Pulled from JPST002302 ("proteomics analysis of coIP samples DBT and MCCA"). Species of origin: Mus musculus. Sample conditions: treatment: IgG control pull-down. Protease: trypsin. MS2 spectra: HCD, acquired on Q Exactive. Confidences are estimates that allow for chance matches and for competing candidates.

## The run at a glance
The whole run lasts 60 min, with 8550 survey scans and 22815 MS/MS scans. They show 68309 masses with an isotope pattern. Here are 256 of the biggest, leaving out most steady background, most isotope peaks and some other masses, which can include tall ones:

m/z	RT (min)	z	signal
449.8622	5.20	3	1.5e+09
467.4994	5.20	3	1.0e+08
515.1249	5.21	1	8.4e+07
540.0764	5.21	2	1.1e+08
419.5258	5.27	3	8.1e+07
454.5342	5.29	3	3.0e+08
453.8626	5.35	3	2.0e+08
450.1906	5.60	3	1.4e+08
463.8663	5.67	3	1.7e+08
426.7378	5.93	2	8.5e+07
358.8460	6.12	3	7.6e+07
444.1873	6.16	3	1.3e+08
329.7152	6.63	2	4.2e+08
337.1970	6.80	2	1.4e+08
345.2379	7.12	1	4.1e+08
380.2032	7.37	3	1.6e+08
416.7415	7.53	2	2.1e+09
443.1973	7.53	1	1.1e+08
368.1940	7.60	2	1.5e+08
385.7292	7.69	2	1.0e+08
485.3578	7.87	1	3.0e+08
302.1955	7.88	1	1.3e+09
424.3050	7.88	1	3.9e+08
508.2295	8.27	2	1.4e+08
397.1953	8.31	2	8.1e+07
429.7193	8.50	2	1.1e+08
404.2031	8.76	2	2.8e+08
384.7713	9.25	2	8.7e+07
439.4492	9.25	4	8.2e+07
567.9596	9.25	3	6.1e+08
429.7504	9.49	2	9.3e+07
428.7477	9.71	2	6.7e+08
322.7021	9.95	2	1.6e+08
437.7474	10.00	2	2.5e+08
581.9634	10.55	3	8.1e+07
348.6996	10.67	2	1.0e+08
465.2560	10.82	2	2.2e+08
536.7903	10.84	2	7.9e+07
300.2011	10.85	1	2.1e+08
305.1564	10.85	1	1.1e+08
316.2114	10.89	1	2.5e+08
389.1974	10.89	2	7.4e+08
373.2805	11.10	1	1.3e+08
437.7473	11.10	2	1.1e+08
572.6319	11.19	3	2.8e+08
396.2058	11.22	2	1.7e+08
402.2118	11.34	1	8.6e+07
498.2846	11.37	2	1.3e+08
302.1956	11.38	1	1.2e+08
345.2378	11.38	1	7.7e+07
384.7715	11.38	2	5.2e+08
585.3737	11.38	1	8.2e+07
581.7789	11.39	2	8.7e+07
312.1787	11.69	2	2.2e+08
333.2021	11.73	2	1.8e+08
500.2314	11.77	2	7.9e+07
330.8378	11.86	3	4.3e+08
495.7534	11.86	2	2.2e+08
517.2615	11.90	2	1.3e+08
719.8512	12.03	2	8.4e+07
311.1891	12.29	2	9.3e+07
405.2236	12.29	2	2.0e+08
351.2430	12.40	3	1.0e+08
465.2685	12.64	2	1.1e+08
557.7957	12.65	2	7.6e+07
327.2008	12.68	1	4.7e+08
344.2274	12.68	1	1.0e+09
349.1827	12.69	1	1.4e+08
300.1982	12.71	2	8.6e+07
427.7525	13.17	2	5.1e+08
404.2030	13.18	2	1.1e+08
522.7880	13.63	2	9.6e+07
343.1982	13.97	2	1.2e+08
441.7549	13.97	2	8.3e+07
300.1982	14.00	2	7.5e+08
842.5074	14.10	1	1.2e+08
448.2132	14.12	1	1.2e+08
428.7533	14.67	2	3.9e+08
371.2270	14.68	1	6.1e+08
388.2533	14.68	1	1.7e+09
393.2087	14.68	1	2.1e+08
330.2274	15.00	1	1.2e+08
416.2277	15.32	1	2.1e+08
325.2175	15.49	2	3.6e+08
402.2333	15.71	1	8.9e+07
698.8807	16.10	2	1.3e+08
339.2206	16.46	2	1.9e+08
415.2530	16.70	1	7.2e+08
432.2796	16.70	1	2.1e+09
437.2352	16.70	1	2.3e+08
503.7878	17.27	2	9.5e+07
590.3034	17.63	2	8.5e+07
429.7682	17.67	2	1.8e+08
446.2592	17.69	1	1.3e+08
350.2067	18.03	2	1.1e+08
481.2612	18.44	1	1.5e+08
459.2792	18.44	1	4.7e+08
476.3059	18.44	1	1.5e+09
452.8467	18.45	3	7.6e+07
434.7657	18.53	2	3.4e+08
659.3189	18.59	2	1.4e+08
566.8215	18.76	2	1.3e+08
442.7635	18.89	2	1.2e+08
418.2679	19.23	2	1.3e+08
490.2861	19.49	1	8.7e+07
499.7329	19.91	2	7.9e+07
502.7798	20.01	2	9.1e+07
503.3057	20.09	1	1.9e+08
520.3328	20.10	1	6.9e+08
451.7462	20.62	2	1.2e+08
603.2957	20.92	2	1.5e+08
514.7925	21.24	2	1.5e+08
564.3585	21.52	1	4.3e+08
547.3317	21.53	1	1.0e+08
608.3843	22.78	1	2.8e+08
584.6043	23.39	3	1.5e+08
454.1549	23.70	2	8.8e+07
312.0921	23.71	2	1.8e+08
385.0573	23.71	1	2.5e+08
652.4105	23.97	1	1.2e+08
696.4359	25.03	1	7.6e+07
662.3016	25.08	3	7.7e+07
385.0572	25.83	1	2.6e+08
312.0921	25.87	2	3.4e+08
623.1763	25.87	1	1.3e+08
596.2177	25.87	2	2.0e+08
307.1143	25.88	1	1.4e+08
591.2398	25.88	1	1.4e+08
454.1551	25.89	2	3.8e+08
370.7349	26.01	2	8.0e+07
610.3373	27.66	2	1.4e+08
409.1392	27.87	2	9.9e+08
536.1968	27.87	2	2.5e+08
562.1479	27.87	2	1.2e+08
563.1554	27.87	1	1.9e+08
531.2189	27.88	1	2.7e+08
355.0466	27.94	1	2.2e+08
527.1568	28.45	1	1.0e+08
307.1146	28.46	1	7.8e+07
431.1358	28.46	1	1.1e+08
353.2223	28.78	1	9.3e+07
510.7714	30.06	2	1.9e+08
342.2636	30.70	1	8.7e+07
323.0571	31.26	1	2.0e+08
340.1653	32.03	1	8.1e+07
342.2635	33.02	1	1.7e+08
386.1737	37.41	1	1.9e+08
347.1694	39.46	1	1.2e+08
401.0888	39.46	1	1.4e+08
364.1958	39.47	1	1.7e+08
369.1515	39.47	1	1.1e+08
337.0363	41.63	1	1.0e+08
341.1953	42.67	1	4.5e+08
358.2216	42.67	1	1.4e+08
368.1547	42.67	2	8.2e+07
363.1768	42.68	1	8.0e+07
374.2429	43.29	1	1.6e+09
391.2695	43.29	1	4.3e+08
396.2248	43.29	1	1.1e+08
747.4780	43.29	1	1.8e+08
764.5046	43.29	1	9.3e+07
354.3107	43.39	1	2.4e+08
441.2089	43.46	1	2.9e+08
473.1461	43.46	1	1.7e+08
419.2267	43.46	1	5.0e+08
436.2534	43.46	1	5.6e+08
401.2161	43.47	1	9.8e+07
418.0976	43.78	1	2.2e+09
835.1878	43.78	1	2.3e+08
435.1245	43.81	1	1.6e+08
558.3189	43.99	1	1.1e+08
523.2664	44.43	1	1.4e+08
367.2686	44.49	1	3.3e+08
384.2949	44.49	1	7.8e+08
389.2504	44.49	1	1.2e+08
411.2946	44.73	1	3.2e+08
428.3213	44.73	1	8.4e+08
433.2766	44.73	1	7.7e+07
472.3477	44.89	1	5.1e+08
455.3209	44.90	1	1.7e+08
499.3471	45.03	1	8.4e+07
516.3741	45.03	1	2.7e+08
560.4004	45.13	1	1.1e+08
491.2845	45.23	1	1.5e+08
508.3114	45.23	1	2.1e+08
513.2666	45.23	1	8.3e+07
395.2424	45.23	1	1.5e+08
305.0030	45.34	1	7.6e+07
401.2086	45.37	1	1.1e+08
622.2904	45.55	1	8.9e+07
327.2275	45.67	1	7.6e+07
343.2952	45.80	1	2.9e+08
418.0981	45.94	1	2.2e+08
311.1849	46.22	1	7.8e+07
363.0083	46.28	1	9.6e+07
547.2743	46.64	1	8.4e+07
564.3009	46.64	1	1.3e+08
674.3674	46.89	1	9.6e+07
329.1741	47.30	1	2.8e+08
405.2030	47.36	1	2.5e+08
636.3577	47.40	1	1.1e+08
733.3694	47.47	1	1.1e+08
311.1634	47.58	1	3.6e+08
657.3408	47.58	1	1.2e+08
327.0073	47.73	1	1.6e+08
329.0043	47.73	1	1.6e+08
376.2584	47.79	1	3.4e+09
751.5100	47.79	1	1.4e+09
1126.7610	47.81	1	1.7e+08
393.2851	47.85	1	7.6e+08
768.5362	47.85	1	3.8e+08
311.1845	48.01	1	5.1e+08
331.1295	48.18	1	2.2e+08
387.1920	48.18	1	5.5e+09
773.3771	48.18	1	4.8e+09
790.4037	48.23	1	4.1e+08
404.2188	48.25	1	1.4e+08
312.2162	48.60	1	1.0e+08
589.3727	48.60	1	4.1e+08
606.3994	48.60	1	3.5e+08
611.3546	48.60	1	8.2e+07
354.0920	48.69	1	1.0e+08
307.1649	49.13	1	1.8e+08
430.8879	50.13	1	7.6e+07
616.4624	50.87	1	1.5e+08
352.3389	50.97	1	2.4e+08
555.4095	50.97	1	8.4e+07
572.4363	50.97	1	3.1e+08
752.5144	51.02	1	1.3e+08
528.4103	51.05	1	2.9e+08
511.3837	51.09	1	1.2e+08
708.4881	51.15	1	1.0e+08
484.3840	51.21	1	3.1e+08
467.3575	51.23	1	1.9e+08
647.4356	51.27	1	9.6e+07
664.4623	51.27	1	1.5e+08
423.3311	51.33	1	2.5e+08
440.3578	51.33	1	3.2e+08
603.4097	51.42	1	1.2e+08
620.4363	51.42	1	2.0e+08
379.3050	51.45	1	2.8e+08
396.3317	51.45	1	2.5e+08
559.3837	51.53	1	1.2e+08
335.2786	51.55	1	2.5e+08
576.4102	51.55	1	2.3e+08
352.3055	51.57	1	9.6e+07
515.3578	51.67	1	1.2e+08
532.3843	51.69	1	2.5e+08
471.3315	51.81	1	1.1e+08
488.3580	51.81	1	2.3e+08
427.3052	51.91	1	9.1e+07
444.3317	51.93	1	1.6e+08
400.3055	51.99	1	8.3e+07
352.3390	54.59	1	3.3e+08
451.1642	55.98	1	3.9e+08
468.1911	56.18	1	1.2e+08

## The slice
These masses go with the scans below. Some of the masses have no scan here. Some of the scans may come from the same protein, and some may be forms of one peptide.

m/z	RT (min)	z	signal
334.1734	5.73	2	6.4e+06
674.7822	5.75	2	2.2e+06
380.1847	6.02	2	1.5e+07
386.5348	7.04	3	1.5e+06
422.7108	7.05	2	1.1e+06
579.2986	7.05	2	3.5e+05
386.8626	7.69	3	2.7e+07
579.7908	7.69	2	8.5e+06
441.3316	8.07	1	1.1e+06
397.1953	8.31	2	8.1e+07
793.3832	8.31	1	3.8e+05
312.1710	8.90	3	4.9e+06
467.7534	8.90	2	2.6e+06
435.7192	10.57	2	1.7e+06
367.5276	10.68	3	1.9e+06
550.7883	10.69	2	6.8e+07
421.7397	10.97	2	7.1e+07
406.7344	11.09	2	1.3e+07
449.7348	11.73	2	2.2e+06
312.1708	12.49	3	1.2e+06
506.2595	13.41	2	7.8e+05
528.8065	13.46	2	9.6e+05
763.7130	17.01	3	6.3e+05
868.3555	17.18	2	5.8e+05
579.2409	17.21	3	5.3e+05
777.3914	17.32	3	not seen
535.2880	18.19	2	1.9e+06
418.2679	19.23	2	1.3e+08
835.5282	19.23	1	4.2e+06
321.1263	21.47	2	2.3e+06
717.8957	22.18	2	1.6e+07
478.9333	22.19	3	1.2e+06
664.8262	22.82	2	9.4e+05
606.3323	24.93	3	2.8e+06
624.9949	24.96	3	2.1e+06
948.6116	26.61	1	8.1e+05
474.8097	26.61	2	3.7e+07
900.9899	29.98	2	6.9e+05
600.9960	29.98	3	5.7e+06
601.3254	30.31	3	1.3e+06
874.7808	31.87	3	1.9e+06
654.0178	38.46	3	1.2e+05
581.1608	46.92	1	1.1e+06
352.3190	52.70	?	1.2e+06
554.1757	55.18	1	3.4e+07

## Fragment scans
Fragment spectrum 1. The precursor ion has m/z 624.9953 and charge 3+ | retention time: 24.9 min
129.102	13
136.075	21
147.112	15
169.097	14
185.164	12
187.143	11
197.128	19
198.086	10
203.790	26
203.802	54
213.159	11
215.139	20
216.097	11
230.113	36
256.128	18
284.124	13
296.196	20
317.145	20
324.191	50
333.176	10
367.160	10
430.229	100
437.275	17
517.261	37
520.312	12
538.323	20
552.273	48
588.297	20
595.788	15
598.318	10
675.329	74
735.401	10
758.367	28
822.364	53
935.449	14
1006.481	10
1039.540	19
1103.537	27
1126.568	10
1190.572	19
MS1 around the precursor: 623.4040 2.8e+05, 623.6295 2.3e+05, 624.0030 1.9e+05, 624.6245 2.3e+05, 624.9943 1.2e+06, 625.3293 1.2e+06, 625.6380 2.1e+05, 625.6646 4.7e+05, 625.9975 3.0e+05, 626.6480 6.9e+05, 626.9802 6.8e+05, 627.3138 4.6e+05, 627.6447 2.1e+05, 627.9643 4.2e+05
ID: QIVLTQSPAIM[Oxidation]SASPGEK
Probability: 70%
Competing matches: QIVLTQSPALM[Oxidation]SASPGEK (30%)
From: a variant or close relative of Anti-VIPase light chain variable region (Q8K1F2)
Identified fragments (best match): {"129.102": "y1-H2O", "147.112": "y1", "169.097": "internal-PA", "185.164": "internal-IV-CO", "187.143": "internal-LT-CO", "197.128": "internal-LT-H2O", "198.086": "internal-QS-H2O", "213.159": "internal-IV", "215.139": "internal-LT", "216.097": "internal-QS", "230.113": "internal-TQ", "256.128": "internal-SPA", "284.124": "internal-PGE", "317.145": "internal-TQS", "324.191": "b3-NH3", "333.176": "y3", "430.229": "y4", "437.275": "b4-NH3", "517.261": "y5", "538.323": "b5-NH3", "552.273": "y11 2+", "588.297": "y6", "595.788": "y12 2+", "675.329": "y7", "758.367": "y15-NH3 2+", "822.364": "y8", "935.449": "y9", "1006.481": "y10", "1039.540": "y11-CH4SO", "1103.537": "y11", "1126.568": "y12-CH4SO", "1190.572": "y12"}

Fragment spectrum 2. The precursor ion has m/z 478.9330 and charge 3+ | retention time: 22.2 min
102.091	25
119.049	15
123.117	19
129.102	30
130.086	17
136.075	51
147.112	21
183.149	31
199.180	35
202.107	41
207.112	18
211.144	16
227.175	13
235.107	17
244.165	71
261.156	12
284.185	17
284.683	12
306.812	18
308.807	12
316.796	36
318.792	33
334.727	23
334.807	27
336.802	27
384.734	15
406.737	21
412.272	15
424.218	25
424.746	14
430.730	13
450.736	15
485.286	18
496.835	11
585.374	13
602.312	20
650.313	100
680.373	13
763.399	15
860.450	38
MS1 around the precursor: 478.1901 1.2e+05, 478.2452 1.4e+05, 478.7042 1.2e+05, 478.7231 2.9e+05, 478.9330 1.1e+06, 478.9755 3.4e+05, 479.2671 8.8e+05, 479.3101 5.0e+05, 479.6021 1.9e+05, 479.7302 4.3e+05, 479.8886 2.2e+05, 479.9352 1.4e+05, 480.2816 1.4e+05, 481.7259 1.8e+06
ID: LIYAASTLDSGVPK
Probability: 90%
From: Immunoglobulin kappa chain variable 9-124 (Igkv9-124, A0A0G2JDR3)
Identified fragments: {"129.102": "y1-H2O", "130.086": "y1-NH3", "136.075": "immonium Y", "147.112": "y1", "199.180": "a2", "227.175": "b2", "244.165": "y2", "602.312": "y6"}

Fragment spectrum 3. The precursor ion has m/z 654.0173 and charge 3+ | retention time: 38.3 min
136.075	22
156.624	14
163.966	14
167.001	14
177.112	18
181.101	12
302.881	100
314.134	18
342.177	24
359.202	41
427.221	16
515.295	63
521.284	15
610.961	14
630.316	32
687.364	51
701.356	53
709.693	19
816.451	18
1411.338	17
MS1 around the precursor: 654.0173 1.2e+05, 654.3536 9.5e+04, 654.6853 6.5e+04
ID: SPQ[Deamidated]LLIYAATSLADGVPSR
Probability: 85%
From: a variant or close relative of Igk protein (Igk, I6L978)
Identified fragments: {"136.075": "immonium Y", "314.134": "b3", "342.177": "y3-NH3", "359.202": "y3", "427.221": "b4", "515.295": "y5", "630.316": "y6", "701.356": "y7", "816.451": "b7"}

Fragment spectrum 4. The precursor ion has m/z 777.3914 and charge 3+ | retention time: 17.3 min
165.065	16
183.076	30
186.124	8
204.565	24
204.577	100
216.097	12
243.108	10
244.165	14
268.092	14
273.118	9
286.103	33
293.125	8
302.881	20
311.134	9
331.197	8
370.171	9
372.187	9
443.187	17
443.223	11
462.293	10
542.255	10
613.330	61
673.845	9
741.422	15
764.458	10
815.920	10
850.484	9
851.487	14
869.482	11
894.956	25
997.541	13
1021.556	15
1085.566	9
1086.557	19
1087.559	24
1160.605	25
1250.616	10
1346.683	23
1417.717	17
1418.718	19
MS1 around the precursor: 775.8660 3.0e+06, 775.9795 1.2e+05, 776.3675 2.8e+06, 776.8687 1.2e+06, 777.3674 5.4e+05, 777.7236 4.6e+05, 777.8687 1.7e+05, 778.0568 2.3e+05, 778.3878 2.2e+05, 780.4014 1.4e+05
ID: [Acetyl]-ASQNVGTNVAWYQQKPGQSPK
Probability: 85%
From: Anti-DNA light chain (Igkv6-14, Q8VIJ0)
Identified fragments: {"183.076": "b2-H2O", "216.097": "internal-SQ", "243.108": "internal-QN", "244.165": "y2", "273.118": "internal-GTN", "311.134": "b3-H2O", "331.197": "y3", "370.171": "internal-PGQS", "372.187": "internal-NVGT", "443.187": "b4", "542.255": "b5", "613.330": "y6", "673.845": "y11 2+", "741.422": "y7", "815.920": "y14 2+", "869.482": "y8", "894.956": "y16 2+", "997.541": "y9", "1160.605": "y10", "1346.683": "y11", "1417.717": "y12", "1418.718": "y12 isotope"}

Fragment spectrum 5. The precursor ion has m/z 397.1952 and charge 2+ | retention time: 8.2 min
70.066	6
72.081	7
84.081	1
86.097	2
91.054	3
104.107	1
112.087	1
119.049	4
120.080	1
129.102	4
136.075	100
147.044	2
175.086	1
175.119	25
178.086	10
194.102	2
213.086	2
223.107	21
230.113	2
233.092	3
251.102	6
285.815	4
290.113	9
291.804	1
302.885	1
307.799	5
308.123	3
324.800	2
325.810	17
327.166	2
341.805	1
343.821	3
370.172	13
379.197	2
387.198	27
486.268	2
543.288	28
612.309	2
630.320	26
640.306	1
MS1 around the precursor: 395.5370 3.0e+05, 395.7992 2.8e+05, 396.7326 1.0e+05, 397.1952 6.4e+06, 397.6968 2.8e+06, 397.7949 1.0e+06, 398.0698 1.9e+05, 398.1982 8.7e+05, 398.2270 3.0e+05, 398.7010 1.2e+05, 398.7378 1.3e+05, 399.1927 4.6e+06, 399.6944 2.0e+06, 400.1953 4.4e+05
ID: YSGVPDR
Probability: 99%
From: Immunoglobulin kappa variable 6-15 (Igkv6-15, A0A140T8M5)
Identified fragments: {"70.066": "immonium P", "72.081": "immonium V", "112.087": "immonium R-NH3", "136.075": "immonium Y", "175.119": "y1", "213.086": "internal-PD", "223.107": "a2", "233.092": "b2-H2O", "251.102": "b2", "290.113": "b3-H2O", "308.123": "b3", "370.172": "y3-NH3", "387.198": "y3", "486.268": "y4", "543.288": "y5", "612.309": "y6-H2O", "630.320": "y6"}

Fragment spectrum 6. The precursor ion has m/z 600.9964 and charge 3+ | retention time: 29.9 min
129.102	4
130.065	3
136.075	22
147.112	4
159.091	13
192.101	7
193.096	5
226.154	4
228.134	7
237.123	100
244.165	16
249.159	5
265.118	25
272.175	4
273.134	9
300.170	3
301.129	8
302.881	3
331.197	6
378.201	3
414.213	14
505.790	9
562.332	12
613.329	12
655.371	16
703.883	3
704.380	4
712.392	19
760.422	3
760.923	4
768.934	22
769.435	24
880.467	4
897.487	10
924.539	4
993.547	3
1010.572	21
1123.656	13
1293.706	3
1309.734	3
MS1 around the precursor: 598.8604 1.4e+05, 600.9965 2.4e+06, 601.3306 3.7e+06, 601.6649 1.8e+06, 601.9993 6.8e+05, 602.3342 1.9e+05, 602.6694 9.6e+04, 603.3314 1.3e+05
ID: TYLNWLLQRPGQSPK
Probability: 99%
From: Igk protein (Igk, Q58EU8)
Identified fragments: {"129.102": "y1-H2O", "136.075": "immonium Y", "147.112": "y1", "159.091": "immonium W", "226.154": "y2-H2O", "228.134": "internal-LN", "237.123": "a2", "244.165": "y2", "265.118": "b2", "272.175": "internal-WL-CO", "273.134": "internal-NW-CO", "300.170": "internal-WL", "301.129": "internal-NW", "331.197": "y3", "378.201": "b3", "414.213": "internal-LNW", "505.790": "y9 2+", "562.332": "y10 2+", "613.329": "y6", "655.371": "y11 2+", "703.883": "y12-NH3 2+", "704.380": "y12-NH3 2+ isotope", "712.392": "y12 2+", "760.422": "y13-NH3 2+", "760.923": "y13-NH3 2+ isotope", "768.934": "y13 2+", "769.435": "y7", "880.467": "y8-NH3", "897.487": "y8", "993.547": "y9-NH3", "1010.572": "y9", "1123.656": "y10", "1309.734": "y11"}

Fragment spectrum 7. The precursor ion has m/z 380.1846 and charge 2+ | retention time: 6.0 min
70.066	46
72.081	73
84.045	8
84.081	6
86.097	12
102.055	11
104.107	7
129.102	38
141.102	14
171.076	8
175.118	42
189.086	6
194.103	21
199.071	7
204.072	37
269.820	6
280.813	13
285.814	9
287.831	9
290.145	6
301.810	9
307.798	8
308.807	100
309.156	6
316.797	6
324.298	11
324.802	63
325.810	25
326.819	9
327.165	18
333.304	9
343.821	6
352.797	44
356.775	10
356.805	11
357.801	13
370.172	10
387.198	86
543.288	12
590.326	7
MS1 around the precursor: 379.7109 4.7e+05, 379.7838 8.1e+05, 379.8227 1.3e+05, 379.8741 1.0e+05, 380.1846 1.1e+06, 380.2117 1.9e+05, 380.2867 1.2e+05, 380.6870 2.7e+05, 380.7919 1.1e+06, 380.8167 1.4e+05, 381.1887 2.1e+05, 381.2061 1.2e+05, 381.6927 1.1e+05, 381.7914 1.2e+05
ID: ESGVPDR
Probability: 95%
From: Igk protein (Igk, Q58EU8)
Identified fragments: {"70.066": "immonium P", "72.081": "immonium V", "84.045": "immonium E-H2O", "102.055": "a1", "175.118": "y1", "189.086": "a2", "199.071": "b2-H2O", "290.145": "y2", "370.172": "y3-NH3", "387.198": "y3", "543.288": "y5"}

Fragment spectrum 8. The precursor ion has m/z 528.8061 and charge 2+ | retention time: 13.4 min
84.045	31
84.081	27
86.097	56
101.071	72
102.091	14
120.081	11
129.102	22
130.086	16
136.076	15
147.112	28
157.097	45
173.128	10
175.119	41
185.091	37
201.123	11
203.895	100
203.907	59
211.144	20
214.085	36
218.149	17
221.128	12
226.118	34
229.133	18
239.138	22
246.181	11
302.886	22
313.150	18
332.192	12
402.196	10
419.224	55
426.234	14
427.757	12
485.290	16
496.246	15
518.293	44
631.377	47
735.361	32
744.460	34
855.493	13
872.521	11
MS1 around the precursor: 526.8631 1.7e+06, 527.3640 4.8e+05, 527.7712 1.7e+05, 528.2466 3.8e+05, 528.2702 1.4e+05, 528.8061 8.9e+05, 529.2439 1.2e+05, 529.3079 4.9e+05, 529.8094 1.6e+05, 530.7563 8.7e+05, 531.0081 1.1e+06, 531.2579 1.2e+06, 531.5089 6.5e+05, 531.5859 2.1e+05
ID: SPQLLVSNAK
Probability: 75%
Identified fragments: {"84.045": "immonium Q-NH3", "84.081": "immonium K-NH3", "86.097": "immonium L/I", "101.071": "immonium Q", "129.102": "y1-H2O", "130.086": "y1-NH3", "147.112": "y1", "157.097": "a2", "185.091": "b2", "201.123": "y2-NH3", "218.149": "y2", "226.118": "internal-PQ", "313.150": "b3", "332.192": "y3", "402.196": "y4-NH3", "419.224": "y4", "426.234": "b4", "427.757": "y8-H2O 2+", "485.290": "y9 2+", "518.293": "y5", "631.377": "y6", "744.460": "y7", "855.493": "y8-NH3", "872.521": "y8"}

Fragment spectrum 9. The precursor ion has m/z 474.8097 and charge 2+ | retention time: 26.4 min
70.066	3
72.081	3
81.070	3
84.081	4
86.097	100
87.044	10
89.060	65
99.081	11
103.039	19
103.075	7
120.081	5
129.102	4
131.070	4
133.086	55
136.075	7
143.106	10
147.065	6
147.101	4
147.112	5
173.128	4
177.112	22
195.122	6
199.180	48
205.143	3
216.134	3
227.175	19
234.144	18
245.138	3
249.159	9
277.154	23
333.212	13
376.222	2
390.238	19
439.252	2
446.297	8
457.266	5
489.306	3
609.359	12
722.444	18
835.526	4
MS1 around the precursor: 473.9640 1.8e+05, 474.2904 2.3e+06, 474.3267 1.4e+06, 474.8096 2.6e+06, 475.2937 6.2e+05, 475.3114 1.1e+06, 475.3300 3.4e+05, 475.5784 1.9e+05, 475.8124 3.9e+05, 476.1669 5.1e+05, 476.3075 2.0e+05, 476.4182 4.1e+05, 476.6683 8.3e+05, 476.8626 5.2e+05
ID: LLIYLVSK
Probability: 99%
From: Igk protein (Igk, Q58EU8)
Identified fragments: {"72.081": "immonium V", "84.081": "immonium K-NH3", "86.097": "immonium L/I", "129.102": "y1-H2O", "136.075": "immonium Y", "147.112": "y1", "199.180": "a2", "216.134": "y2-H2O", "227.175": "b2", "234.144": "y2", "249.159": "internal-IY-CO", "277.154": "internal-IY", "333.212": "y3", "376.222": "internal-YLV", "390.238": "internal-LIY", "446.297": "y4", "489.306": "internal-IYLV", "609.359": "y5", "722.444": "y6", "835.526": "y7"}

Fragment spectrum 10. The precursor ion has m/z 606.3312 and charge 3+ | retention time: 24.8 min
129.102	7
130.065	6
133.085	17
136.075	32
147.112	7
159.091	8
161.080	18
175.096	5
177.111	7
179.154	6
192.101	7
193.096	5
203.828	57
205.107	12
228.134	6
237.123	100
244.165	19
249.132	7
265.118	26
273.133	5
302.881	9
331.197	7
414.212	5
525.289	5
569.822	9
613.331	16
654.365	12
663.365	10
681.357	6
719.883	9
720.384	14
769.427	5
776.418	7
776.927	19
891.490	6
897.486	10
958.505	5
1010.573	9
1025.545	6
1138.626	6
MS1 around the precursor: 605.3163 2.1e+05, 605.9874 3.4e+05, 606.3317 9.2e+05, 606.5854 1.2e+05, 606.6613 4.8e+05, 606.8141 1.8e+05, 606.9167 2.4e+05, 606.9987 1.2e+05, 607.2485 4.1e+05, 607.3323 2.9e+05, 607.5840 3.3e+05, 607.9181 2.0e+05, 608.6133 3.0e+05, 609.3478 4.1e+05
Compared with scan 6, this peptide measures about 16.00 Da heavier. Recurring here: scan 6's b2, y1, y2, y3, y6, y7, y8 and y9. Shifted by that mass, divided by the ion's charge: that scan's y11 2+ to 663.365, y12 2+ to 720.384, y13 2+ to 776.927.
ID: TYLNW[Oxidation]LLQRPGQSPK
Probability: 75%
From: Igk protein (Igk, Q58EU8), if the peptide is right
Identified fragments: {"129.102": "y1-H2O", "136.075": "immonium Y", "147.112": "y1", "159.091": "immonium W", "228.134": "internal-LN", "237.123": "a2", "244.165": "y2", "265.118": "b2", "331.197": "y3", "613.331": "y6", "654.365": "y11-H2O 2+", "663.365": "y11 2+", "720.384": "y12 2+", "769.427": "y7", "776.927": "y13 2+", "897.486": "y8", "1010.573": "y9"}

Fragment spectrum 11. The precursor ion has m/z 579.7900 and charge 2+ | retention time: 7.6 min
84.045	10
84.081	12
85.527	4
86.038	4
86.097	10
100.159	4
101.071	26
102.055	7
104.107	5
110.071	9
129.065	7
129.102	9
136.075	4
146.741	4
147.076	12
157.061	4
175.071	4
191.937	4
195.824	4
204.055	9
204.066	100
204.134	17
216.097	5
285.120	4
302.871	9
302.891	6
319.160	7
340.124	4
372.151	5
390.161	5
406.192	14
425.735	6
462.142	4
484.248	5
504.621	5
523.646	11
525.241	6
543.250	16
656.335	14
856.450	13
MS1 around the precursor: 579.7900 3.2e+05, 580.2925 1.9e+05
ID: SSQSLLHSN[Deamidated]GK
Probability: 99%
From: Igk protein (Igk, Q58EU8)
Identified fragments: {"84.045": "immonium Q-NH3", "84.081": "immonium K-NH3", "86.097": "immonium L/I", "101.071": "immonium Q", "110.071": "immonium H", "129.102": "y1-H2O", "147.076": "a2", "157.061": "b2-H2O", "175.071": "b2", "204.134": "y2", "285.120": "b3-H2O", "319.160": "y3", "340.124": "internal-HSN[Deamidated]", "372.151": "b4-H2O", "390.161": "b4", "406.192": "y4", "484.248": "y9-NH3 2+", "525.241": "y5-H2O", "543.250": "y5", "656.335": "y6", "856.450": "y8"}

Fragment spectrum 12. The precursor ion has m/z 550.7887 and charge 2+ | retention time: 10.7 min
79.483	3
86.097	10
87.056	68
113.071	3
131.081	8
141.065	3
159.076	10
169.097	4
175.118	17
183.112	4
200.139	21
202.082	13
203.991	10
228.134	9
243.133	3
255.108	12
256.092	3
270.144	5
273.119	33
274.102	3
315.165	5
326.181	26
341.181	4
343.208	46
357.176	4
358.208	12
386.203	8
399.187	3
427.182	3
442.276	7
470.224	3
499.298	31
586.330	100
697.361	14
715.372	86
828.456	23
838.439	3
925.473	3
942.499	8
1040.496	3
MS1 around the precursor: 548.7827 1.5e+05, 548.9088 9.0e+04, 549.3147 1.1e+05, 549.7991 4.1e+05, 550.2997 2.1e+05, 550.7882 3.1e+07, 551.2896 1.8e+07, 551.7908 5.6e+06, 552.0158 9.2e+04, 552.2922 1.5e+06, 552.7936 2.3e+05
ID: ASNLESGVPAR
Probability: 99%
From: a variant or close relative of Igk protein (Igk, Q58EU8)
Identified fragments: {"86.097": "immonium L/I", "87.056": "immonium N", "131.081": "a2", "141.065": "b2-H2O", "159.076": "b2", "169.097": "internal-PA", "175.118": "y1", "200.139": "internal-NL-CO", "202.082": "internal-SN", "228.134": "internal-NL", "243.133": "internal-LE", "255.108": "b3-H2O", "256.092": "b3-NH3", "273.119": "b3", "274.102": "internal-ESG", "315.165": "internal-SNL", "326.181": "y3-NH3", "341.181": "internal-SGVP", "343.208": "y3", "357.176": "internal-NLE", "358.208": "a4", "386.203": "b4", "442.276": "y4", "499.298": "y5", "586.330": "y6", "697.361": "y7-H2O", "715.372": "y7", "828.456": "y8", "925.473": "y9-NH3", "942.499": "y9"}

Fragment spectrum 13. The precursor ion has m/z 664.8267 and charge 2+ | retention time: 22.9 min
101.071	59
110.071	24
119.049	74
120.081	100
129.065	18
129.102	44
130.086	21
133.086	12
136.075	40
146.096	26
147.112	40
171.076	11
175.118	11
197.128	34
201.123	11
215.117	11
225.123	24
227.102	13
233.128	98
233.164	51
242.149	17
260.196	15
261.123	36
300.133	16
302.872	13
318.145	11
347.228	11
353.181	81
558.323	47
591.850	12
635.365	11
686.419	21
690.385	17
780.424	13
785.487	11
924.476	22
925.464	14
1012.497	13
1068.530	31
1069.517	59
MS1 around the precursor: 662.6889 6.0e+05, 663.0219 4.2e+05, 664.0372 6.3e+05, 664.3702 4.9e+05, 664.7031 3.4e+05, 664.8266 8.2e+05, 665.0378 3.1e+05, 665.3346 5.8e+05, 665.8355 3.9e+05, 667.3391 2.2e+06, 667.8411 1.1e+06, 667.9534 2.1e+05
ID: unknown

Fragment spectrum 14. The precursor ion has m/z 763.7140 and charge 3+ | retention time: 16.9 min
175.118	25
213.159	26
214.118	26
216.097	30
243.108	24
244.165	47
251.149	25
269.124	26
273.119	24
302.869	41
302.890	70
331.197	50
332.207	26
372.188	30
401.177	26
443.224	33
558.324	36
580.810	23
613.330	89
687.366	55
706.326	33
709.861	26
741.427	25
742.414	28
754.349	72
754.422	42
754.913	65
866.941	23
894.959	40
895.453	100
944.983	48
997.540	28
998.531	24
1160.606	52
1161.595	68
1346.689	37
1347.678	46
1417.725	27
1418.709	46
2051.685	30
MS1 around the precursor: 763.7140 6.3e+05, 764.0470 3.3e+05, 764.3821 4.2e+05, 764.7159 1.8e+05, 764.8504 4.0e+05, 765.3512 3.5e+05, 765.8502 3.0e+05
ID: ASQNVGTNVAWYQ[Deamidated]QKPGQSPK
Probability: 45%
Competing matches: ASQNVGTNVAWYQQ[Deamidated]KPGQSPK (35%); ASQNVGTN[Deamidated]VAWYQQKPGQSPK (5%)
From: Anti-DNA light chain (Igkv6-14, Q8VIJ0)
Identified fragments (best match): {"214.118": "internal-NV", "216.097": "internal-SQ", "243.108": "internal-QN", "244.165": "y2", "269.124": "b3-H2O", "273.119": "internal-GTN", "331.197": "y3", "372.188": "internal-NVGT", "401.177": "b4", "613.330": "y6", "709.861": "y12 2+", "741.427": "y7", "754.349": "b8-H2O", "866.941": "y15 2+", "895.453": "y16 2+", "944.983": "y17 2+", "998.531": "y9", "1161.595": "y10", "1347.678": "y11", "1418.709": "y12"}

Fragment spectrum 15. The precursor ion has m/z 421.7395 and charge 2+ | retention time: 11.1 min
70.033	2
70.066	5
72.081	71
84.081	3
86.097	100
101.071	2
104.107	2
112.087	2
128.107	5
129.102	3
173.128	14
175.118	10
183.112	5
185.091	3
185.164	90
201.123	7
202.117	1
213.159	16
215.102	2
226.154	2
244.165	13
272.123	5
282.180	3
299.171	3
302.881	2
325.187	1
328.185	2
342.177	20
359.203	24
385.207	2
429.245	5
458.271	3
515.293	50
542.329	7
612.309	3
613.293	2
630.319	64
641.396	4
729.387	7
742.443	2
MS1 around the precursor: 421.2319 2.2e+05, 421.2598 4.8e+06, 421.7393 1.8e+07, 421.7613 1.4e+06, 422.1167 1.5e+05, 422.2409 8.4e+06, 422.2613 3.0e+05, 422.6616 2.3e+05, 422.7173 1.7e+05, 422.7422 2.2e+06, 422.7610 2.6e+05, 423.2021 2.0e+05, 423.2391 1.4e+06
ID: LVDGVPSR
Probability: 99%
From: a variant or close relative of Igk protein (Igk, Q58EU8)
Identified fragments: {"70.066": "immonium P", "72.081": "immonium V", "86.097": "immonium L/I", "112.087": "immonium R-NH3", "175.118": "y1", "185.091": "internal-PS", "185.164": "a2", "213.159": "b2", "215.102": "internal-VD", "272.123": "internal-VDG", "328.185": "b3", "342.177": "y3-NH3", "359.203": "y3", "385.207": "b4", "458.271": "y4", "515.293": "y5", "612.309": "y6-H2O", "613.293": "y6-NH3", "630.319": "y6", "729.387": "y7"}

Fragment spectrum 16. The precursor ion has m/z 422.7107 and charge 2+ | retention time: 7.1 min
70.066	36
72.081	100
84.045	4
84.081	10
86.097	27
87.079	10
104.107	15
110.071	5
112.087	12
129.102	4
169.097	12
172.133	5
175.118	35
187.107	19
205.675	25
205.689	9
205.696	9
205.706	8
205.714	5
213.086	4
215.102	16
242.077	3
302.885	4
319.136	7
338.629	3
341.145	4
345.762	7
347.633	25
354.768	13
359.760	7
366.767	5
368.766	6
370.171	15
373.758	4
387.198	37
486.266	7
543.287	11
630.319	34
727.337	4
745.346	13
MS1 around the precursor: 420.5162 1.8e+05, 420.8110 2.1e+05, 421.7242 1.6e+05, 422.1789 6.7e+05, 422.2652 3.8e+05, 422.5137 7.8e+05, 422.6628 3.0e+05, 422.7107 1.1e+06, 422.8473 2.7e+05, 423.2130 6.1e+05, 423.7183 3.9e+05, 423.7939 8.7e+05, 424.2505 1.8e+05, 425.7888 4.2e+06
ID: VDSGVPDR
Probability: 99%
From: a variant or close relative of Igk protein (Igk, Q58EU8)
Identified fragments: {"70.066": "immonium P", "72.081": "immonium V", "112.087": "immonium R-NH3", "175.118": "y1", "187.107": "a2", "213.086": "internal-PD", "215.102": "b2", "341.145": "b4-H2O", "370.171": "y3-NH3", "387.198": "y3", "486.266": "y4", "543.287": "y5", "630.319": "y6", "727.337": "y7-H2O", "745.346": "y7"}

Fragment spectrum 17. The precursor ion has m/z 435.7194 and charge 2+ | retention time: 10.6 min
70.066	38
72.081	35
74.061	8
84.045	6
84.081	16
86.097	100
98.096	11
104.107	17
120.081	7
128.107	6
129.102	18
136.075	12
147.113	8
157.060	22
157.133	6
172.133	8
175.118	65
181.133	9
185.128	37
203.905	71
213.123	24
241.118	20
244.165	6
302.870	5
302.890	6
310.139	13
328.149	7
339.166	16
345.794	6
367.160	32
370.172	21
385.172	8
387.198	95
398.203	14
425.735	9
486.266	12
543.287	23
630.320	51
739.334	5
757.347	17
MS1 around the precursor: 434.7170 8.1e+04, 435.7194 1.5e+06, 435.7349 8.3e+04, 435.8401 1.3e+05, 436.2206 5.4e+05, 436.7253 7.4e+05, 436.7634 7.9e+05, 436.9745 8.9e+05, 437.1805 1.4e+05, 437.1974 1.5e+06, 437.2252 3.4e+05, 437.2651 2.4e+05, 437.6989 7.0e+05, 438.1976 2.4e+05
Compared with scan 16, this peptide measures about 26.02 Da heavier. The peaks in common include scan 16's y1, y3, y4, y5 and y6. Shifted by that mass: scan 16's b2 to 241.118.
ID: [Delta:H(2)C(2)]-VDSGVPDR
Probability: 90%
From: a variant or close relative of Igk protein (Igk, Q58EU8)
Identified fragments: {"70.066": "immonium P", "72.081": "immonium V", "98.096": "a1", "175.118": "y1", "213.123": "a2", "241.118": "b2", "310.139": "b3-H2O", "328.149": "b3", "367.160": "b4-H2O", "370.172": "y3-NH3", "385.172": "b4", "387.198": "y3", "486.266": "y4", "543.287": "y5", "630.320": "y6"}

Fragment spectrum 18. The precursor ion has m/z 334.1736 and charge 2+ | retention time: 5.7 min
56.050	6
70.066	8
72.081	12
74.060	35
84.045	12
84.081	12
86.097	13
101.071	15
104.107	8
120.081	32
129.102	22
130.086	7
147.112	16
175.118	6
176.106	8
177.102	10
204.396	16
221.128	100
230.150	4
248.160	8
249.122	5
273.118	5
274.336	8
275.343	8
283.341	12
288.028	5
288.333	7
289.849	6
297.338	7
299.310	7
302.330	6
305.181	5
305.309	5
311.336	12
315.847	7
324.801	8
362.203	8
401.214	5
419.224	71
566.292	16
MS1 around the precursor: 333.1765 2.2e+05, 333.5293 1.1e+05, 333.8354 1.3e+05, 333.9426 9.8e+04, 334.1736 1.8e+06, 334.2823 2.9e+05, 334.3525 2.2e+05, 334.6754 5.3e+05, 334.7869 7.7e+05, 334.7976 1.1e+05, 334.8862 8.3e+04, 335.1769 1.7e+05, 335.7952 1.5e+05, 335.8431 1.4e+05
ID: TFGGGTK
Probability: 99%
From: Igk protein (Igk, Q58EU8) (or a close relative)
Identified fragments: {"74.060": "a1", "84.081": "immonium K-NH3", "120.081": "immonium F", "129.102": "y1-H2O", "130.086": "y1-NH3", "147.112": "y1", "221.128": "a2", "230.150": "y2-H2O", "248.160": "y2", "249.122": "b2", "273.118": "internal-GGGT", "305.181": "y3", "362.203": "y4", "401.214": "y5-H2O", "419.224": "y5", "566.292": "y6"}

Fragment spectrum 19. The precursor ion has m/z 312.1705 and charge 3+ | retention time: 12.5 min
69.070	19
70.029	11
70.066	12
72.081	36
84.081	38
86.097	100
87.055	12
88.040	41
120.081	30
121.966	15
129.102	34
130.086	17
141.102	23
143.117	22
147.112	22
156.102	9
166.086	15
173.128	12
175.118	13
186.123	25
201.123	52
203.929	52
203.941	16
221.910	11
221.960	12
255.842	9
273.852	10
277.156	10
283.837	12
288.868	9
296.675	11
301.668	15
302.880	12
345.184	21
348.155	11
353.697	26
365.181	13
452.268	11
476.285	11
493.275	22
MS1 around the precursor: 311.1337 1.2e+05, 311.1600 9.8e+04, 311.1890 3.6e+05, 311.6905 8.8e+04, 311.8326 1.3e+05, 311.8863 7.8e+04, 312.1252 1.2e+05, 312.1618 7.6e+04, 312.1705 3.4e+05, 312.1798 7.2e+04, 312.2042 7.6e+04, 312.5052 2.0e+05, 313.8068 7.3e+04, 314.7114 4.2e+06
ID: DINVKW[Dioxidation]K
Probability: 90%
From: Igk protein (Igk, Q58EU8)
Identified fragments: {"72.081": "immonium V", "84.081": "immonium K-NH3", "86.097": "immonium L/I", "87.055": "immonium N", "88.040": "a1", "129.102": "y1-H2O", "130.086": "y1-NH3", "147.112": "y1", "201.123": "a2", "296.675": "y4 2+", "345.184": "y5-NH3 2+", "348.155": "y2-NH3", "353.697": "y5 2+", "365.181": "y2", "493.275": "y3"}

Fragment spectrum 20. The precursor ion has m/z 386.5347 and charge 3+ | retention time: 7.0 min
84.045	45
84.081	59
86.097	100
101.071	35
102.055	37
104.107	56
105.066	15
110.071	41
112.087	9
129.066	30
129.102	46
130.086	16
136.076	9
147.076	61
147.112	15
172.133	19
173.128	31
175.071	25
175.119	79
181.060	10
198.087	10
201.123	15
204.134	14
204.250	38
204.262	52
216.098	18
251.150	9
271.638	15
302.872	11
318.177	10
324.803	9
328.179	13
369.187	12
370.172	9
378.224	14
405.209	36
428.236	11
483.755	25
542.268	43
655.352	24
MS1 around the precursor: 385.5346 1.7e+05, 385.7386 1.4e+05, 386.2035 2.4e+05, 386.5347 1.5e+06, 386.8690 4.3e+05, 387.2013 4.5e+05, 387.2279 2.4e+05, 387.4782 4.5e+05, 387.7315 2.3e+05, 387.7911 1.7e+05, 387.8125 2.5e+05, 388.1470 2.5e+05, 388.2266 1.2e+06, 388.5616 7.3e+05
Compared with scan 11, this peptide measures about 0.98 Da lighter. Shared peaks include scan 11's b2 and y2. Moved by the same mass: that scan's y3 to 318.177, y4 to 405.209, y5 to 542.268, y6 to 655.352.
ID: SSQSLLHSNGK
Probability: 99%
From: Igk protein (Igk, Q58EU8)
Identified fragments: {"84.045": "immonium Q-NH3", "84.081": "immonium K-NH3", "86.097": "immonium L/I", "101.071": "immonium Q", "110.071": "immonium H", "129.102": "y1-H2O", "130.086": "y1-NH3", "147.076": "a2", "147.112": "y1", "175.071": "b2", "204.134": "y2", "271.638": "y5 2+", "318.177": "y3", "328.179": "y6 2+", "405.209": "y4", "428.236": "y8 2+", "483.755": "y9-NH3 2+", "542.268": "y5", "655.352": "y6"}

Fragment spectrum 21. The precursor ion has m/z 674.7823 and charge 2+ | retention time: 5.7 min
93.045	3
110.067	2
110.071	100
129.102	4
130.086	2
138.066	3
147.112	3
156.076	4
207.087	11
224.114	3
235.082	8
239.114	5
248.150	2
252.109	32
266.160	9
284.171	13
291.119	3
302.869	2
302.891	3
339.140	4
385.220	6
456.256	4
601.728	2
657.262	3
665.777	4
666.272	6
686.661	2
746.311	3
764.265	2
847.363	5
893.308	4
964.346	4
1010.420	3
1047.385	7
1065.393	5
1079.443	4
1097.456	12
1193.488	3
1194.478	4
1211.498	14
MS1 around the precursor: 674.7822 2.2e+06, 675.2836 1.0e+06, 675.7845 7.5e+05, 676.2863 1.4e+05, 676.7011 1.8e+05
ID: no reliable match

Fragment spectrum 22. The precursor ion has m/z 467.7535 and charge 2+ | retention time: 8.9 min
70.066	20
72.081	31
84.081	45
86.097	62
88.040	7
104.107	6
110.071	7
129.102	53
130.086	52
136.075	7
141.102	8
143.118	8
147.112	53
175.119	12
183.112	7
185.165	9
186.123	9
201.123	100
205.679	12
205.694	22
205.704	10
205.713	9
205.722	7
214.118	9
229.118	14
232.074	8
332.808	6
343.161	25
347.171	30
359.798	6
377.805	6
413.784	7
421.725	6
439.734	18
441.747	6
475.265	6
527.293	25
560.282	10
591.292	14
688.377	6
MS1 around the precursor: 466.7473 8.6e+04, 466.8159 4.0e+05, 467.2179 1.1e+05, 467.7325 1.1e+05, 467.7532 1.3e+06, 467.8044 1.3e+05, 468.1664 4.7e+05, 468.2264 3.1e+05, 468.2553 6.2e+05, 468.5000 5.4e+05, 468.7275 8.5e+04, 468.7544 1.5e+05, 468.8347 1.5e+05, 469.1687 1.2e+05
ID: DINVKW[Dioxidation]K
Probability: 90%
From: Igk protein (Igk, Q58EU8)
Identified fragments: {"72.081": "immonium V", "84.081": "immonium K-NH3", "86.097": "immonium L/I", "88.040": "a1", "129.102": "y1-H2O", "130.086": "y1-NH3", "147.112": "y1", "186.123": "internal-NV-CO", "201.123": "a2", "214.118": "internal-NV", "229.118": "b2", "343.161": "b3", "347.171": "y2-H2O", "475.265": "y3-H2O", "560.282": "internal-NVKW[Dioxidation]"}

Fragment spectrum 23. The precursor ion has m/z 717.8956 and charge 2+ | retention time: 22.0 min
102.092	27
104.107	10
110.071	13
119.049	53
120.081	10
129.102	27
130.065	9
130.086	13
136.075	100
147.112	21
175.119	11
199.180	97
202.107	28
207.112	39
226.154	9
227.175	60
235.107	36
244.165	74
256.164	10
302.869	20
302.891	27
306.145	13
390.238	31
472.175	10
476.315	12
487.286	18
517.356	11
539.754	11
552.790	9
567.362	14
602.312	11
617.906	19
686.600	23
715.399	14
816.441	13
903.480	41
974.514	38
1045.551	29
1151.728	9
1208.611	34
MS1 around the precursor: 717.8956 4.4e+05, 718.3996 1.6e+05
Same neutral mass as scan 2, in a different charge state and at about the same time. The peaks in common include that scan's b2, y1, y2 and y6.
ID: LIYAASTLDSGVPK
Probability: 99%
From: Immunoglobulin kappa chain variable 9-124 (Igkv9-124, A0A0G2JDR3)
Identified fragments: {"129.102": "y1-H2O", "130.086": "y1-NH3", "136.075": "immonium Y", "147.112": "y1", "199.180": "a2", "207.112": "internal-YA-CO", "226.154": "y2-H2O", "227.175": "b2", "235.107": "internal-YA", "244.165": "y2", "306.145": "internal-YAA", "390.238": "b3", "487.286": "y5", "602.312": "y6", "715.399": "y7", "816.441": "y8", "903.480": "y9", "974.514": "y10", "1045.551": "y11", "1208.611": "y12"}

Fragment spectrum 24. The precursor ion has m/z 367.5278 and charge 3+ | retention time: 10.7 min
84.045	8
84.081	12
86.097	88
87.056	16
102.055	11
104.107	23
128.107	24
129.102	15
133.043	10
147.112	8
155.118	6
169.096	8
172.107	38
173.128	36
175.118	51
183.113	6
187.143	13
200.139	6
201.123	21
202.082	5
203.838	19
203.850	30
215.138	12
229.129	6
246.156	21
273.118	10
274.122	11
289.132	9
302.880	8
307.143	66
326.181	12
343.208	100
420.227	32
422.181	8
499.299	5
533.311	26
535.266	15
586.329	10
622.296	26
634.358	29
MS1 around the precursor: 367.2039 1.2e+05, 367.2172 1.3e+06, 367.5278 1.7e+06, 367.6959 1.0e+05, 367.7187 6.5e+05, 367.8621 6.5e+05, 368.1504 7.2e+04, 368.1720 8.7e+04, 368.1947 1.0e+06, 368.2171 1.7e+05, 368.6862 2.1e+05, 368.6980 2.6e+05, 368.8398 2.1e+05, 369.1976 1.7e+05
The same neutral mass as scan 12, at another charge and at about the same time. Shared peaks include scan 12's b3, y1, y3, y5 and y6.
ID: ASNLESGVPAR
Probability: 99%
From: a variant or close relative of Igk protein (Igk, Q58EU8)
Identified fragments: {"84.045": "immonium E-H2O", "86.097": "immonium L/I", "87.056": "immonium N", "102.055": "immonium E", "172.107": "y3 2+", "175.118": "y1", "229.129": "y2-NH3", "246.156": "y2", "273.118": "b3", "326.181": "y3-NH3", "343.208": "y3", "499.299": "y5", "586.329": "y6"}

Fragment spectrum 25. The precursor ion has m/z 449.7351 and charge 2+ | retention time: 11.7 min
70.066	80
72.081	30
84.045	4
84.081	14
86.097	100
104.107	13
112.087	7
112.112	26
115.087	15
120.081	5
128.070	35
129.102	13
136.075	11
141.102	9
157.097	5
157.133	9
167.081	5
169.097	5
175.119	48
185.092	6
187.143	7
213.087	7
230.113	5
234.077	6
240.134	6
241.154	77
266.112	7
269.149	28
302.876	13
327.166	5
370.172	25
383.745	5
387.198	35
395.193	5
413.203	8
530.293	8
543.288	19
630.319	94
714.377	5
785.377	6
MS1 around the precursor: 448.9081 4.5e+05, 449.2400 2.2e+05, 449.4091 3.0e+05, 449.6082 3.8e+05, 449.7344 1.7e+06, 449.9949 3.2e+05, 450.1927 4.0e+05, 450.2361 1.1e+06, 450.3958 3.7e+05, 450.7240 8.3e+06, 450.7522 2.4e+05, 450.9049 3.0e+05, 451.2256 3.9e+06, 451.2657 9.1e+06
Relative to scan 7, this peptide measures about 139.10 Da heavier. Recurring here: scan 7's y1, y3 and y5.
ID: [Delta:H(2)C(2)]-LESGVPDR
Probability: 70%
From: Igk protein (Igk, Q58EU8), if the peptide is right
Identified fragments: {"70.066": "immonium P", "72.081": "immonium V", "84.045": "immonium E-H2O", "86.097": "immonium L/I", "112.087": "immonium R-NH3", "112.112": "a1", "129.102": "internal-GV-CO", "157.097": "internal-GV", "175.119": "y1", "185.092": "internal-PD-CO", "213.087": "internal-PD", "241.154": "a2", "269.149": "b2", "370.172": "y3-NH3", "387.198": "y3", "395.193": "b4-H2O", "413.203": "b4", "543.288": "y5", "630.319": "y6"}

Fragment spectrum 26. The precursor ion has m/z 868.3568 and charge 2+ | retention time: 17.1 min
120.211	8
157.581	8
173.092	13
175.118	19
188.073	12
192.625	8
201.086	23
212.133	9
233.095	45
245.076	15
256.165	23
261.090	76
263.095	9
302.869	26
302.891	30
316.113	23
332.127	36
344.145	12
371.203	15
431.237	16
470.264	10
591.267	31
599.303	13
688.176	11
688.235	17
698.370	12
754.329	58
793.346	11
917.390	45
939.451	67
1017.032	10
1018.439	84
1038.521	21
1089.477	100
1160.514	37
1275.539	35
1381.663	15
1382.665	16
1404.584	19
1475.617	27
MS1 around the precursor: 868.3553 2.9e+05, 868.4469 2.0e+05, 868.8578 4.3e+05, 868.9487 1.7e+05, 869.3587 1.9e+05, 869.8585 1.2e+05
ID: MEAEDAATYYC[Carbamidomethyl]QQR
Probability: 99%
From: Anti-VIPase light chain variable region (Q8K1F2)
Identified fragments: {"173.092": "internal-AT", "175.118": "y1", "201.086": "internal-EA", "233.095": "a2", "245.076": "internal-ED", "261.090": "b2", "316.113": "internal-AED", "332.127": "b3", "431.237": "y3", "591.267": "y4", "754.329": "y5", "917.390": "y6", "1018.439": "y7", "1089.477": "y8", "1160.514": "y9", "1275.539": "y10", "1404.584": "y11", "1475.617": "y12"}
Probably mixed in: VGVVDEVVPEDQVHSK, charge 2, m/z 868.45; its peaks: b3 256.165, y3 371.203, b6 599.303, b7 698.370, y8 939.451, y9 1038.521, y12 1381.663

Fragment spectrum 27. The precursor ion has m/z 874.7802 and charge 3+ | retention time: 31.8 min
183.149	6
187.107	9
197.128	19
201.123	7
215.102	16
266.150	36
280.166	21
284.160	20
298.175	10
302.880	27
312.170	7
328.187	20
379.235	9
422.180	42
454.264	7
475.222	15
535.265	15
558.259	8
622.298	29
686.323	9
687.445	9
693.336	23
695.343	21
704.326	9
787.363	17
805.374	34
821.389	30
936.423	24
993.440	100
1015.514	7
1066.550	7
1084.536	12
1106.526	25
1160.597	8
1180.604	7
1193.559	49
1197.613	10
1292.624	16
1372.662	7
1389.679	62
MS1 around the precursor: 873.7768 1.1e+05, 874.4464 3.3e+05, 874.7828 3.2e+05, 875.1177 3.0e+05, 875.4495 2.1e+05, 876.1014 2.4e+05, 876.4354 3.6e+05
ID: DIIM[Oxidation]TQSPATLSVTPGDRVSLSC[Carbamidomethyl]R with an M+2 precursor
Probability: 60%
From: Anti-HIV-1 reverse transcriptase single-chain variable (Igkv5-39, Q65ZI1), if the peptide is right
Identified fragments: {"201.123": "a2", "422.180": "y3", "535.265": "y4", "622.298": "y5", "787.363": "b7-H2O", "805.374": "b7", "1066.550": "y20 2+"}

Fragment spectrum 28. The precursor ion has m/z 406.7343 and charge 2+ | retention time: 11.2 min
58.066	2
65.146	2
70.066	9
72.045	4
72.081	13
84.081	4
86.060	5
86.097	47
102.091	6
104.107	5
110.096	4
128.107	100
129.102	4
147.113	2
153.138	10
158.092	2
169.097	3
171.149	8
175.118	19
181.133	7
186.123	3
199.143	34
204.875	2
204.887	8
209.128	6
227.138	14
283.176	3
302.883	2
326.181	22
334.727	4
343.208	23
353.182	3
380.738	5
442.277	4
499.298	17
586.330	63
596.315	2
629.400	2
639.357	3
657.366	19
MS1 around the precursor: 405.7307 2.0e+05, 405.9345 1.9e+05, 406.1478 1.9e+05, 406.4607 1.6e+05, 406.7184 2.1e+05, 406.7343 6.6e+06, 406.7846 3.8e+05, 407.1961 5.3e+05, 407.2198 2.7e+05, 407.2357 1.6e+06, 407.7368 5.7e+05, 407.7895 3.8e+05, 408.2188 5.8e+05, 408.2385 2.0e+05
ID: [Acetyl]-LASGVPAR
Probability: 85%
From: a variant or close relative of Igk protein (Igk, Q58EU8)
Identified fragments: {"70.066": "immonium P", "72.081": "immonium V", "86.097": "immonium L/I", "128.107": "a1", "158.092": "y1-NH3", "169.097": "internal-PA", "175.118": "y1", "199.143": "a2", "209.128": "b2-H2O", "227.138": "b2", "326.181": "y3-NH3", "343.208": "y3", "353.182": "b4-H2O", "442.277": "y4", "499.298": "y5", "586.330": "y6", "639.357": "y7-H2O", "657.366": "y7"}

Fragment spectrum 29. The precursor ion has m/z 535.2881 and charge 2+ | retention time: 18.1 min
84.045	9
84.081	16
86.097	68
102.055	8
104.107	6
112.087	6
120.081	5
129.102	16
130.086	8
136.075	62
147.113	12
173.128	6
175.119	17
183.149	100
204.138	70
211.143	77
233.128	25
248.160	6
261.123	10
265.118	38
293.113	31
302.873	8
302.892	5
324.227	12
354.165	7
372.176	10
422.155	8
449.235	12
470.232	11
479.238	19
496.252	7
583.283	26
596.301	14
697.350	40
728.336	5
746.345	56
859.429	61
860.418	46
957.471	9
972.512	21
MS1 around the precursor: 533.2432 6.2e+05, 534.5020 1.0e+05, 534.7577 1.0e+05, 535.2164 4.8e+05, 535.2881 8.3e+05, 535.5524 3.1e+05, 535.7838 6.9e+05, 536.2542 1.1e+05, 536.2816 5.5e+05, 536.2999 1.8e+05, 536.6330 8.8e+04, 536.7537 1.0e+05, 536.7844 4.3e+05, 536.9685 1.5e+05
ID: [Delta:H(2)C(2)]-ALIYSASYR
Probability: 85%
From: Immunoglobulin kappa variable 6-15 (Igkv6-15, A0A140T8M5)
Identified fragments: {"86.097": "immonium L/I", "112.087": "immonium R-NH3", "136.075": "immonium Y", "175.119": "y1", "183.149": "a2", "211.143": "b2", "324.227": "b3", "496.252": "y4", "583.283": "y5", "728.336": "y6-H2O", "746.345": "y6", "859.429": "y7", "972.512": "y8"}

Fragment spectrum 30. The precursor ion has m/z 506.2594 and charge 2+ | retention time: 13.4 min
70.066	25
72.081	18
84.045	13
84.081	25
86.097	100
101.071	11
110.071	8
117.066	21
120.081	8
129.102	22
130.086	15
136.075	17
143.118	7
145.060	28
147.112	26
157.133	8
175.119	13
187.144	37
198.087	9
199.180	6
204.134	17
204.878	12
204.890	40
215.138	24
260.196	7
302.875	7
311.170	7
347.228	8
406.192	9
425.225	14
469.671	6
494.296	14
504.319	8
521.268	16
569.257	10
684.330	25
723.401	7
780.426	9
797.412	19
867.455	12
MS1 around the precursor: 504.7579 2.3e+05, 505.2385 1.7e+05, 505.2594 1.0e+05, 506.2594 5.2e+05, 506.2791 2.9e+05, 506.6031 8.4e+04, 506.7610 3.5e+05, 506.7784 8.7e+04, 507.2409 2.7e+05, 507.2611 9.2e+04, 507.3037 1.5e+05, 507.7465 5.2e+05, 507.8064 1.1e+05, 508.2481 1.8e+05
ID: SGSGTQFSLK
Probability: 99%
From: Immunoglobulin kappa variable 12-44 (Igkv12-44, A0A140T8M2)
Identified fragments: {"84.045": "immonium Q-NH3", "84.081": "immonium K-NH3", "86.097": "immonium L/I", "101.071": "immonium Q", "117.066": "a2", "120.081": "immonium F", "129.102": "y1-H2O", "130.086": "y1-NH3", "145.060": "b2", "147.112": "y1", "260.196": "y2", "347.228": "y3", "425.225": "y8-H2O 2+", "494.296": "y4", "723.401": "y6", "780.426": "y7", "867.455": "y8"}

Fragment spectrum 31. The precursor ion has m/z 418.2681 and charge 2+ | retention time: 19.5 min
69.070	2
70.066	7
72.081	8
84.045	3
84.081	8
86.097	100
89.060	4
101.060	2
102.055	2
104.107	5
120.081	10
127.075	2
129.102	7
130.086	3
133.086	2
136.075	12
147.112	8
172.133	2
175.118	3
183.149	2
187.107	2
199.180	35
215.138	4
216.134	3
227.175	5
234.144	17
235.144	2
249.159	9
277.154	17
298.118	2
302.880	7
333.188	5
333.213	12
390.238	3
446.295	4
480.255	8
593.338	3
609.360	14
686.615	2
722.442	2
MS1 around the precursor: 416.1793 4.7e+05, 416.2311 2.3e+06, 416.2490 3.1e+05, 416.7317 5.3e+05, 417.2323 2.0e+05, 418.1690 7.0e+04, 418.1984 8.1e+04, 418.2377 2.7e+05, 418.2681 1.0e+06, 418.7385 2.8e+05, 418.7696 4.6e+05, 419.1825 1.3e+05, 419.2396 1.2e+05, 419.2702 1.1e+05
Against scan 9, the neutral mass is about 113.08 Da lighter. Recurring here: that scan's b2, y1, y2, y3, y4, y5 and y6.
ID: LIYLVSK
Probability: 99%
From: Igk protein (Igk, Q58EU8)
Identified fragments: {"72.081": "immonium V", "84.081": "immonium K-NH3", "86.097": "immonium L/I", "129.102": "y1-H2O", "130.086": "y1-NH3", "136.075": "immonium Y", "147.112": "y1", "187.107": "internal-VS", "199.180": "a2", "215.138": "y4-NH3 2+", "216.134": "y2-H2O", "227.175": "b2", "234.144": "y2", "249.159": "internal-IY-CO", "277.154": "internal-IY", "333.213": "y3", "390.238": "b3", "446.295": "y4", "609.360": "y5", "722.442": "y6"}

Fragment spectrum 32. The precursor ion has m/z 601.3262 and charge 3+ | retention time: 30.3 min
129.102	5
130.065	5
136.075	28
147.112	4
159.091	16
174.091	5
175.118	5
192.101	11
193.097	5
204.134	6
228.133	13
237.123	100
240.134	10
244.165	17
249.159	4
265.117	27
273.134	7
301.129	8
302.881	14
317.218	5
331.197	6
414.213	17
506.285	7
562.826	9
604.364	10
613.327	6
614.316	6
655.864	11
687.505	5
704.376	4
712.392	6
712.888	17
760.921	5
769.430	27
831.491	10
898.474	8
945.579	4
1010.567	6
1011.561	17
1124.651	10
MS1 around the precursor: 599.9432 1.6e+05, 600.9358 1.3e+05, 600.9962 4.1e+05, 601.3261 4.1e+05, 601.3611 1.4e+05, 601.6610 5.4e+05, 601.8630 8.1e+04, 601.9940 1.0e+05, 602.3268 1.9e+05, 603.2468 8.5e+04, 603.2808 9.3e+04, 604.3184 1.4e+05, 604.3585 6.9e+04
Compared with scan 6, this peptide measures about 0.99 Da heavier. Recurring here: scan 6's b2, y1, y2 and y3. Shifted by that mass, divided by the ion's charge: scan 6's y6 to 614.316, y8 to 898.474, y9 to 1011.561, y9 2+ to 506.285, y10 to 1124.651.
ID: TYLNWLLQRPGQ[Deamidated]SPK
Probability: 70%
Competing matches: TYLNWLLQ[Deamidated]RPGQSPK (25%)
From: Igk protein (Igk, Q58EU8)
Identified fragments (best match): {"129.102": "y1-H2O", "136.075": "immonium Y", "147.112": "y1", "159.091": "immonium W", "228.133": "internal-LN", "237.123": "a2", "244.165": "y2", "265.117": "b2", "273.134": "internal-NW-CO", "301.129": "internal-NW", "331.197": "y3", "414.213": "internal-LNW", "506.285": "y9 2+", "562.826": "y10 2+", "614.316": "y6", "655.864": "y11 2+", "704.376": "y12-NH3 2+", "712.888": "y12 2+", "760.921": "y13-NH3 2+", "769.430": "y13 2+", "898.474": "y8", "1011.561": "y9", "1124.651": "y10"}

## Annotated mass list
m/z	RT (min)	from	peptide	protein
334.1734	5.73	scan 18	TFGGGTK	Igk (or a close relative)
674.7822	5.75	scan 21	unassigned	-
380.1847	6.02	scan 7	ESGVPDR	Igk
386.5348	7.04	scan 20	SSQSLLHSNGK	Igk
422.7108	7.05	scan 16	VDSGVPDR	a variant or close relative of Igk
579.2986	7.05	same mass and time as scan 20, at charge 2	SSQSLLHSNGK	Igk
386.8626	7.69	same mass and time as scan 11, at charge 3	SSQSLLHSN[Deamidated]GK	Igk
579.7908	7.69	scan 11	SSQSLLHSN[Deamidated]GK	Igk
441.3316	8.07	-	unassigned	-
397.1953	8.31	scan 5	YSGVPDR	Igkv6-15
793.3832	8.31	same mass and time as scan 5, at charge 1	YSGVPDR	Igkv6-15
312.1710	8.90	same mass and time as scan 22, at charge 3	DINVKW[Dioxidation]K	Igk
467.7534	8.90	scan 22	DINVKW[Dioxidation]K	Igk
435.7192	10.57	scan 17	[Delta:H(2)C(2)]-VDSGVPDR	a variant or close relative of Igk
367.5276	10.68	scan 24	ASNLESGVPAR	a variant or close relative of Igk
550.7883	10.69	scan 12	ASNLESGVPAR	a variant or close relative of Igk
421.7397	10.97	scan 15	LVDGVPSR	a variant or close relative of Igk
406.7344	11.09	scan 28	[Acetyl]-LASGVPAR	a variant or close relative of Igk
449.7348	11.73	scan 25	[Delta:H(2)C(2)]-LESGVPDR (uncertain)	Igk, if the peptide is right
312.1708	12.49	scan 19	DINVKW[Dioxidation]K	Igk
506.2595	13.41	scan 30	SGSGTQFSLK	Igkv12-44
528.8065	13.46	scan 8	SPQLLVSNAK (uncertain)	-
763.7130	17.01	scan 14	ASQNVGTNVAWYQ[Deamidated]QKPGQSPK (site uncertain)	Igkv6-14
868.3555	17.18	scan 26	MEAEDAATYYC[Carbamidomethyl]QQR	Anti-VIPase light chain variable region (Q8K1F2)
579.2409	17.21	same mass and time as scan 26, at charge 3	MEAEDAATYYC[Carbamidomethyl]QQR	Anti-VIPase light chain variable region (Q8K1F2)
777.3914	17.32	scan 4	[Acetyl]-ASQNVGTNVAWYQQKPGQSPK	Igkv6-14
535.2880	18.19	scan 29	[Delta:H(2)C(2)]-ALIYSASYR	Igkv6-15
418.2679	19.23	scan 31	LIYLVSK	Igk
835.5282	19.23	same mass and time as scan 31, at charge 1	LIYLVSK	Igk
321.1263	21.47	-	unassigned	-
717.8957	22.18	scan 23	LIYAASTLDSGVPK	Igkv9-124
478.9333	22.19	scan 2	LIYAASTLDSGVPK	Igkv9-124
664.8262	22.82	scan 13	unassigned	-
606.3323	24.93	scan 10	TYLNW[Oxidation]LLQRPGQSPK (uncertain)	Igk, if the peptide is right
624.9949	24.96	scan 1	QIVLTQSPAIM[Oxidation]SASPGEK (I or L uncertain)	a variant or close relative of Anti-VIPase light chain variable region (Q8K1F2)
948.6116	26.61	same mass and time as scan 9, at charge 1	LLIYLVSK	Igk
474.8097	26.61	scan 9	LLIYLVSK	Igk
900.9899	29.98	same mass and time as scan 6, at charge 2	TYLNWLLQRPGQSPK	Igk
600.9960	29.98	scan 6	TYLNWLLQRPGQSPK	Igk
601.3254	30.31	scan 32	TYLNWLLQRPGQ[Deamidated]SPK (site uncertain)	Igk
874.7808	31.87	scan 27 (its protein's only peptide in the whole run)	DIIM[Oxidation]TQSPATLSVTPGDRVSLSC[Carbamidomethyl]R with an M+2 precursor (uncertain)	Igkv5-39, if the peptide is right (rests on one peptide)
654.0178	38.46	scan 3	SPQ[Deamidated]LLIYAATSLADGVPSR	a variant or close relative of Igk
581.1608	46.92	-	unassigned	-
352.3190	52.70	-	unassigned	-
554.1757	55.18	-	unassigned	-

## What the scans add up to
- Scans 1 and 26: 2 peptides of Anti-VIPase light chain variable region (Q8K1F2) or of its close relatives.
- Scans 5 and 29: 2 peptides of Immunoglobulin kappa variable 6-15 (Igkv6-15, A0A140T8M5). These scans cover residues 66-81 of its 115 residues.
- Scans 6, 7, 9, 11, 12, 15, 16, 17, 18, 19, 20, 22, 24, 28, 31 and 32: 11 peptides of Igk protein (Igk, Q58EU8) or of its close relatives. Scans 10 and 25 may belong here too.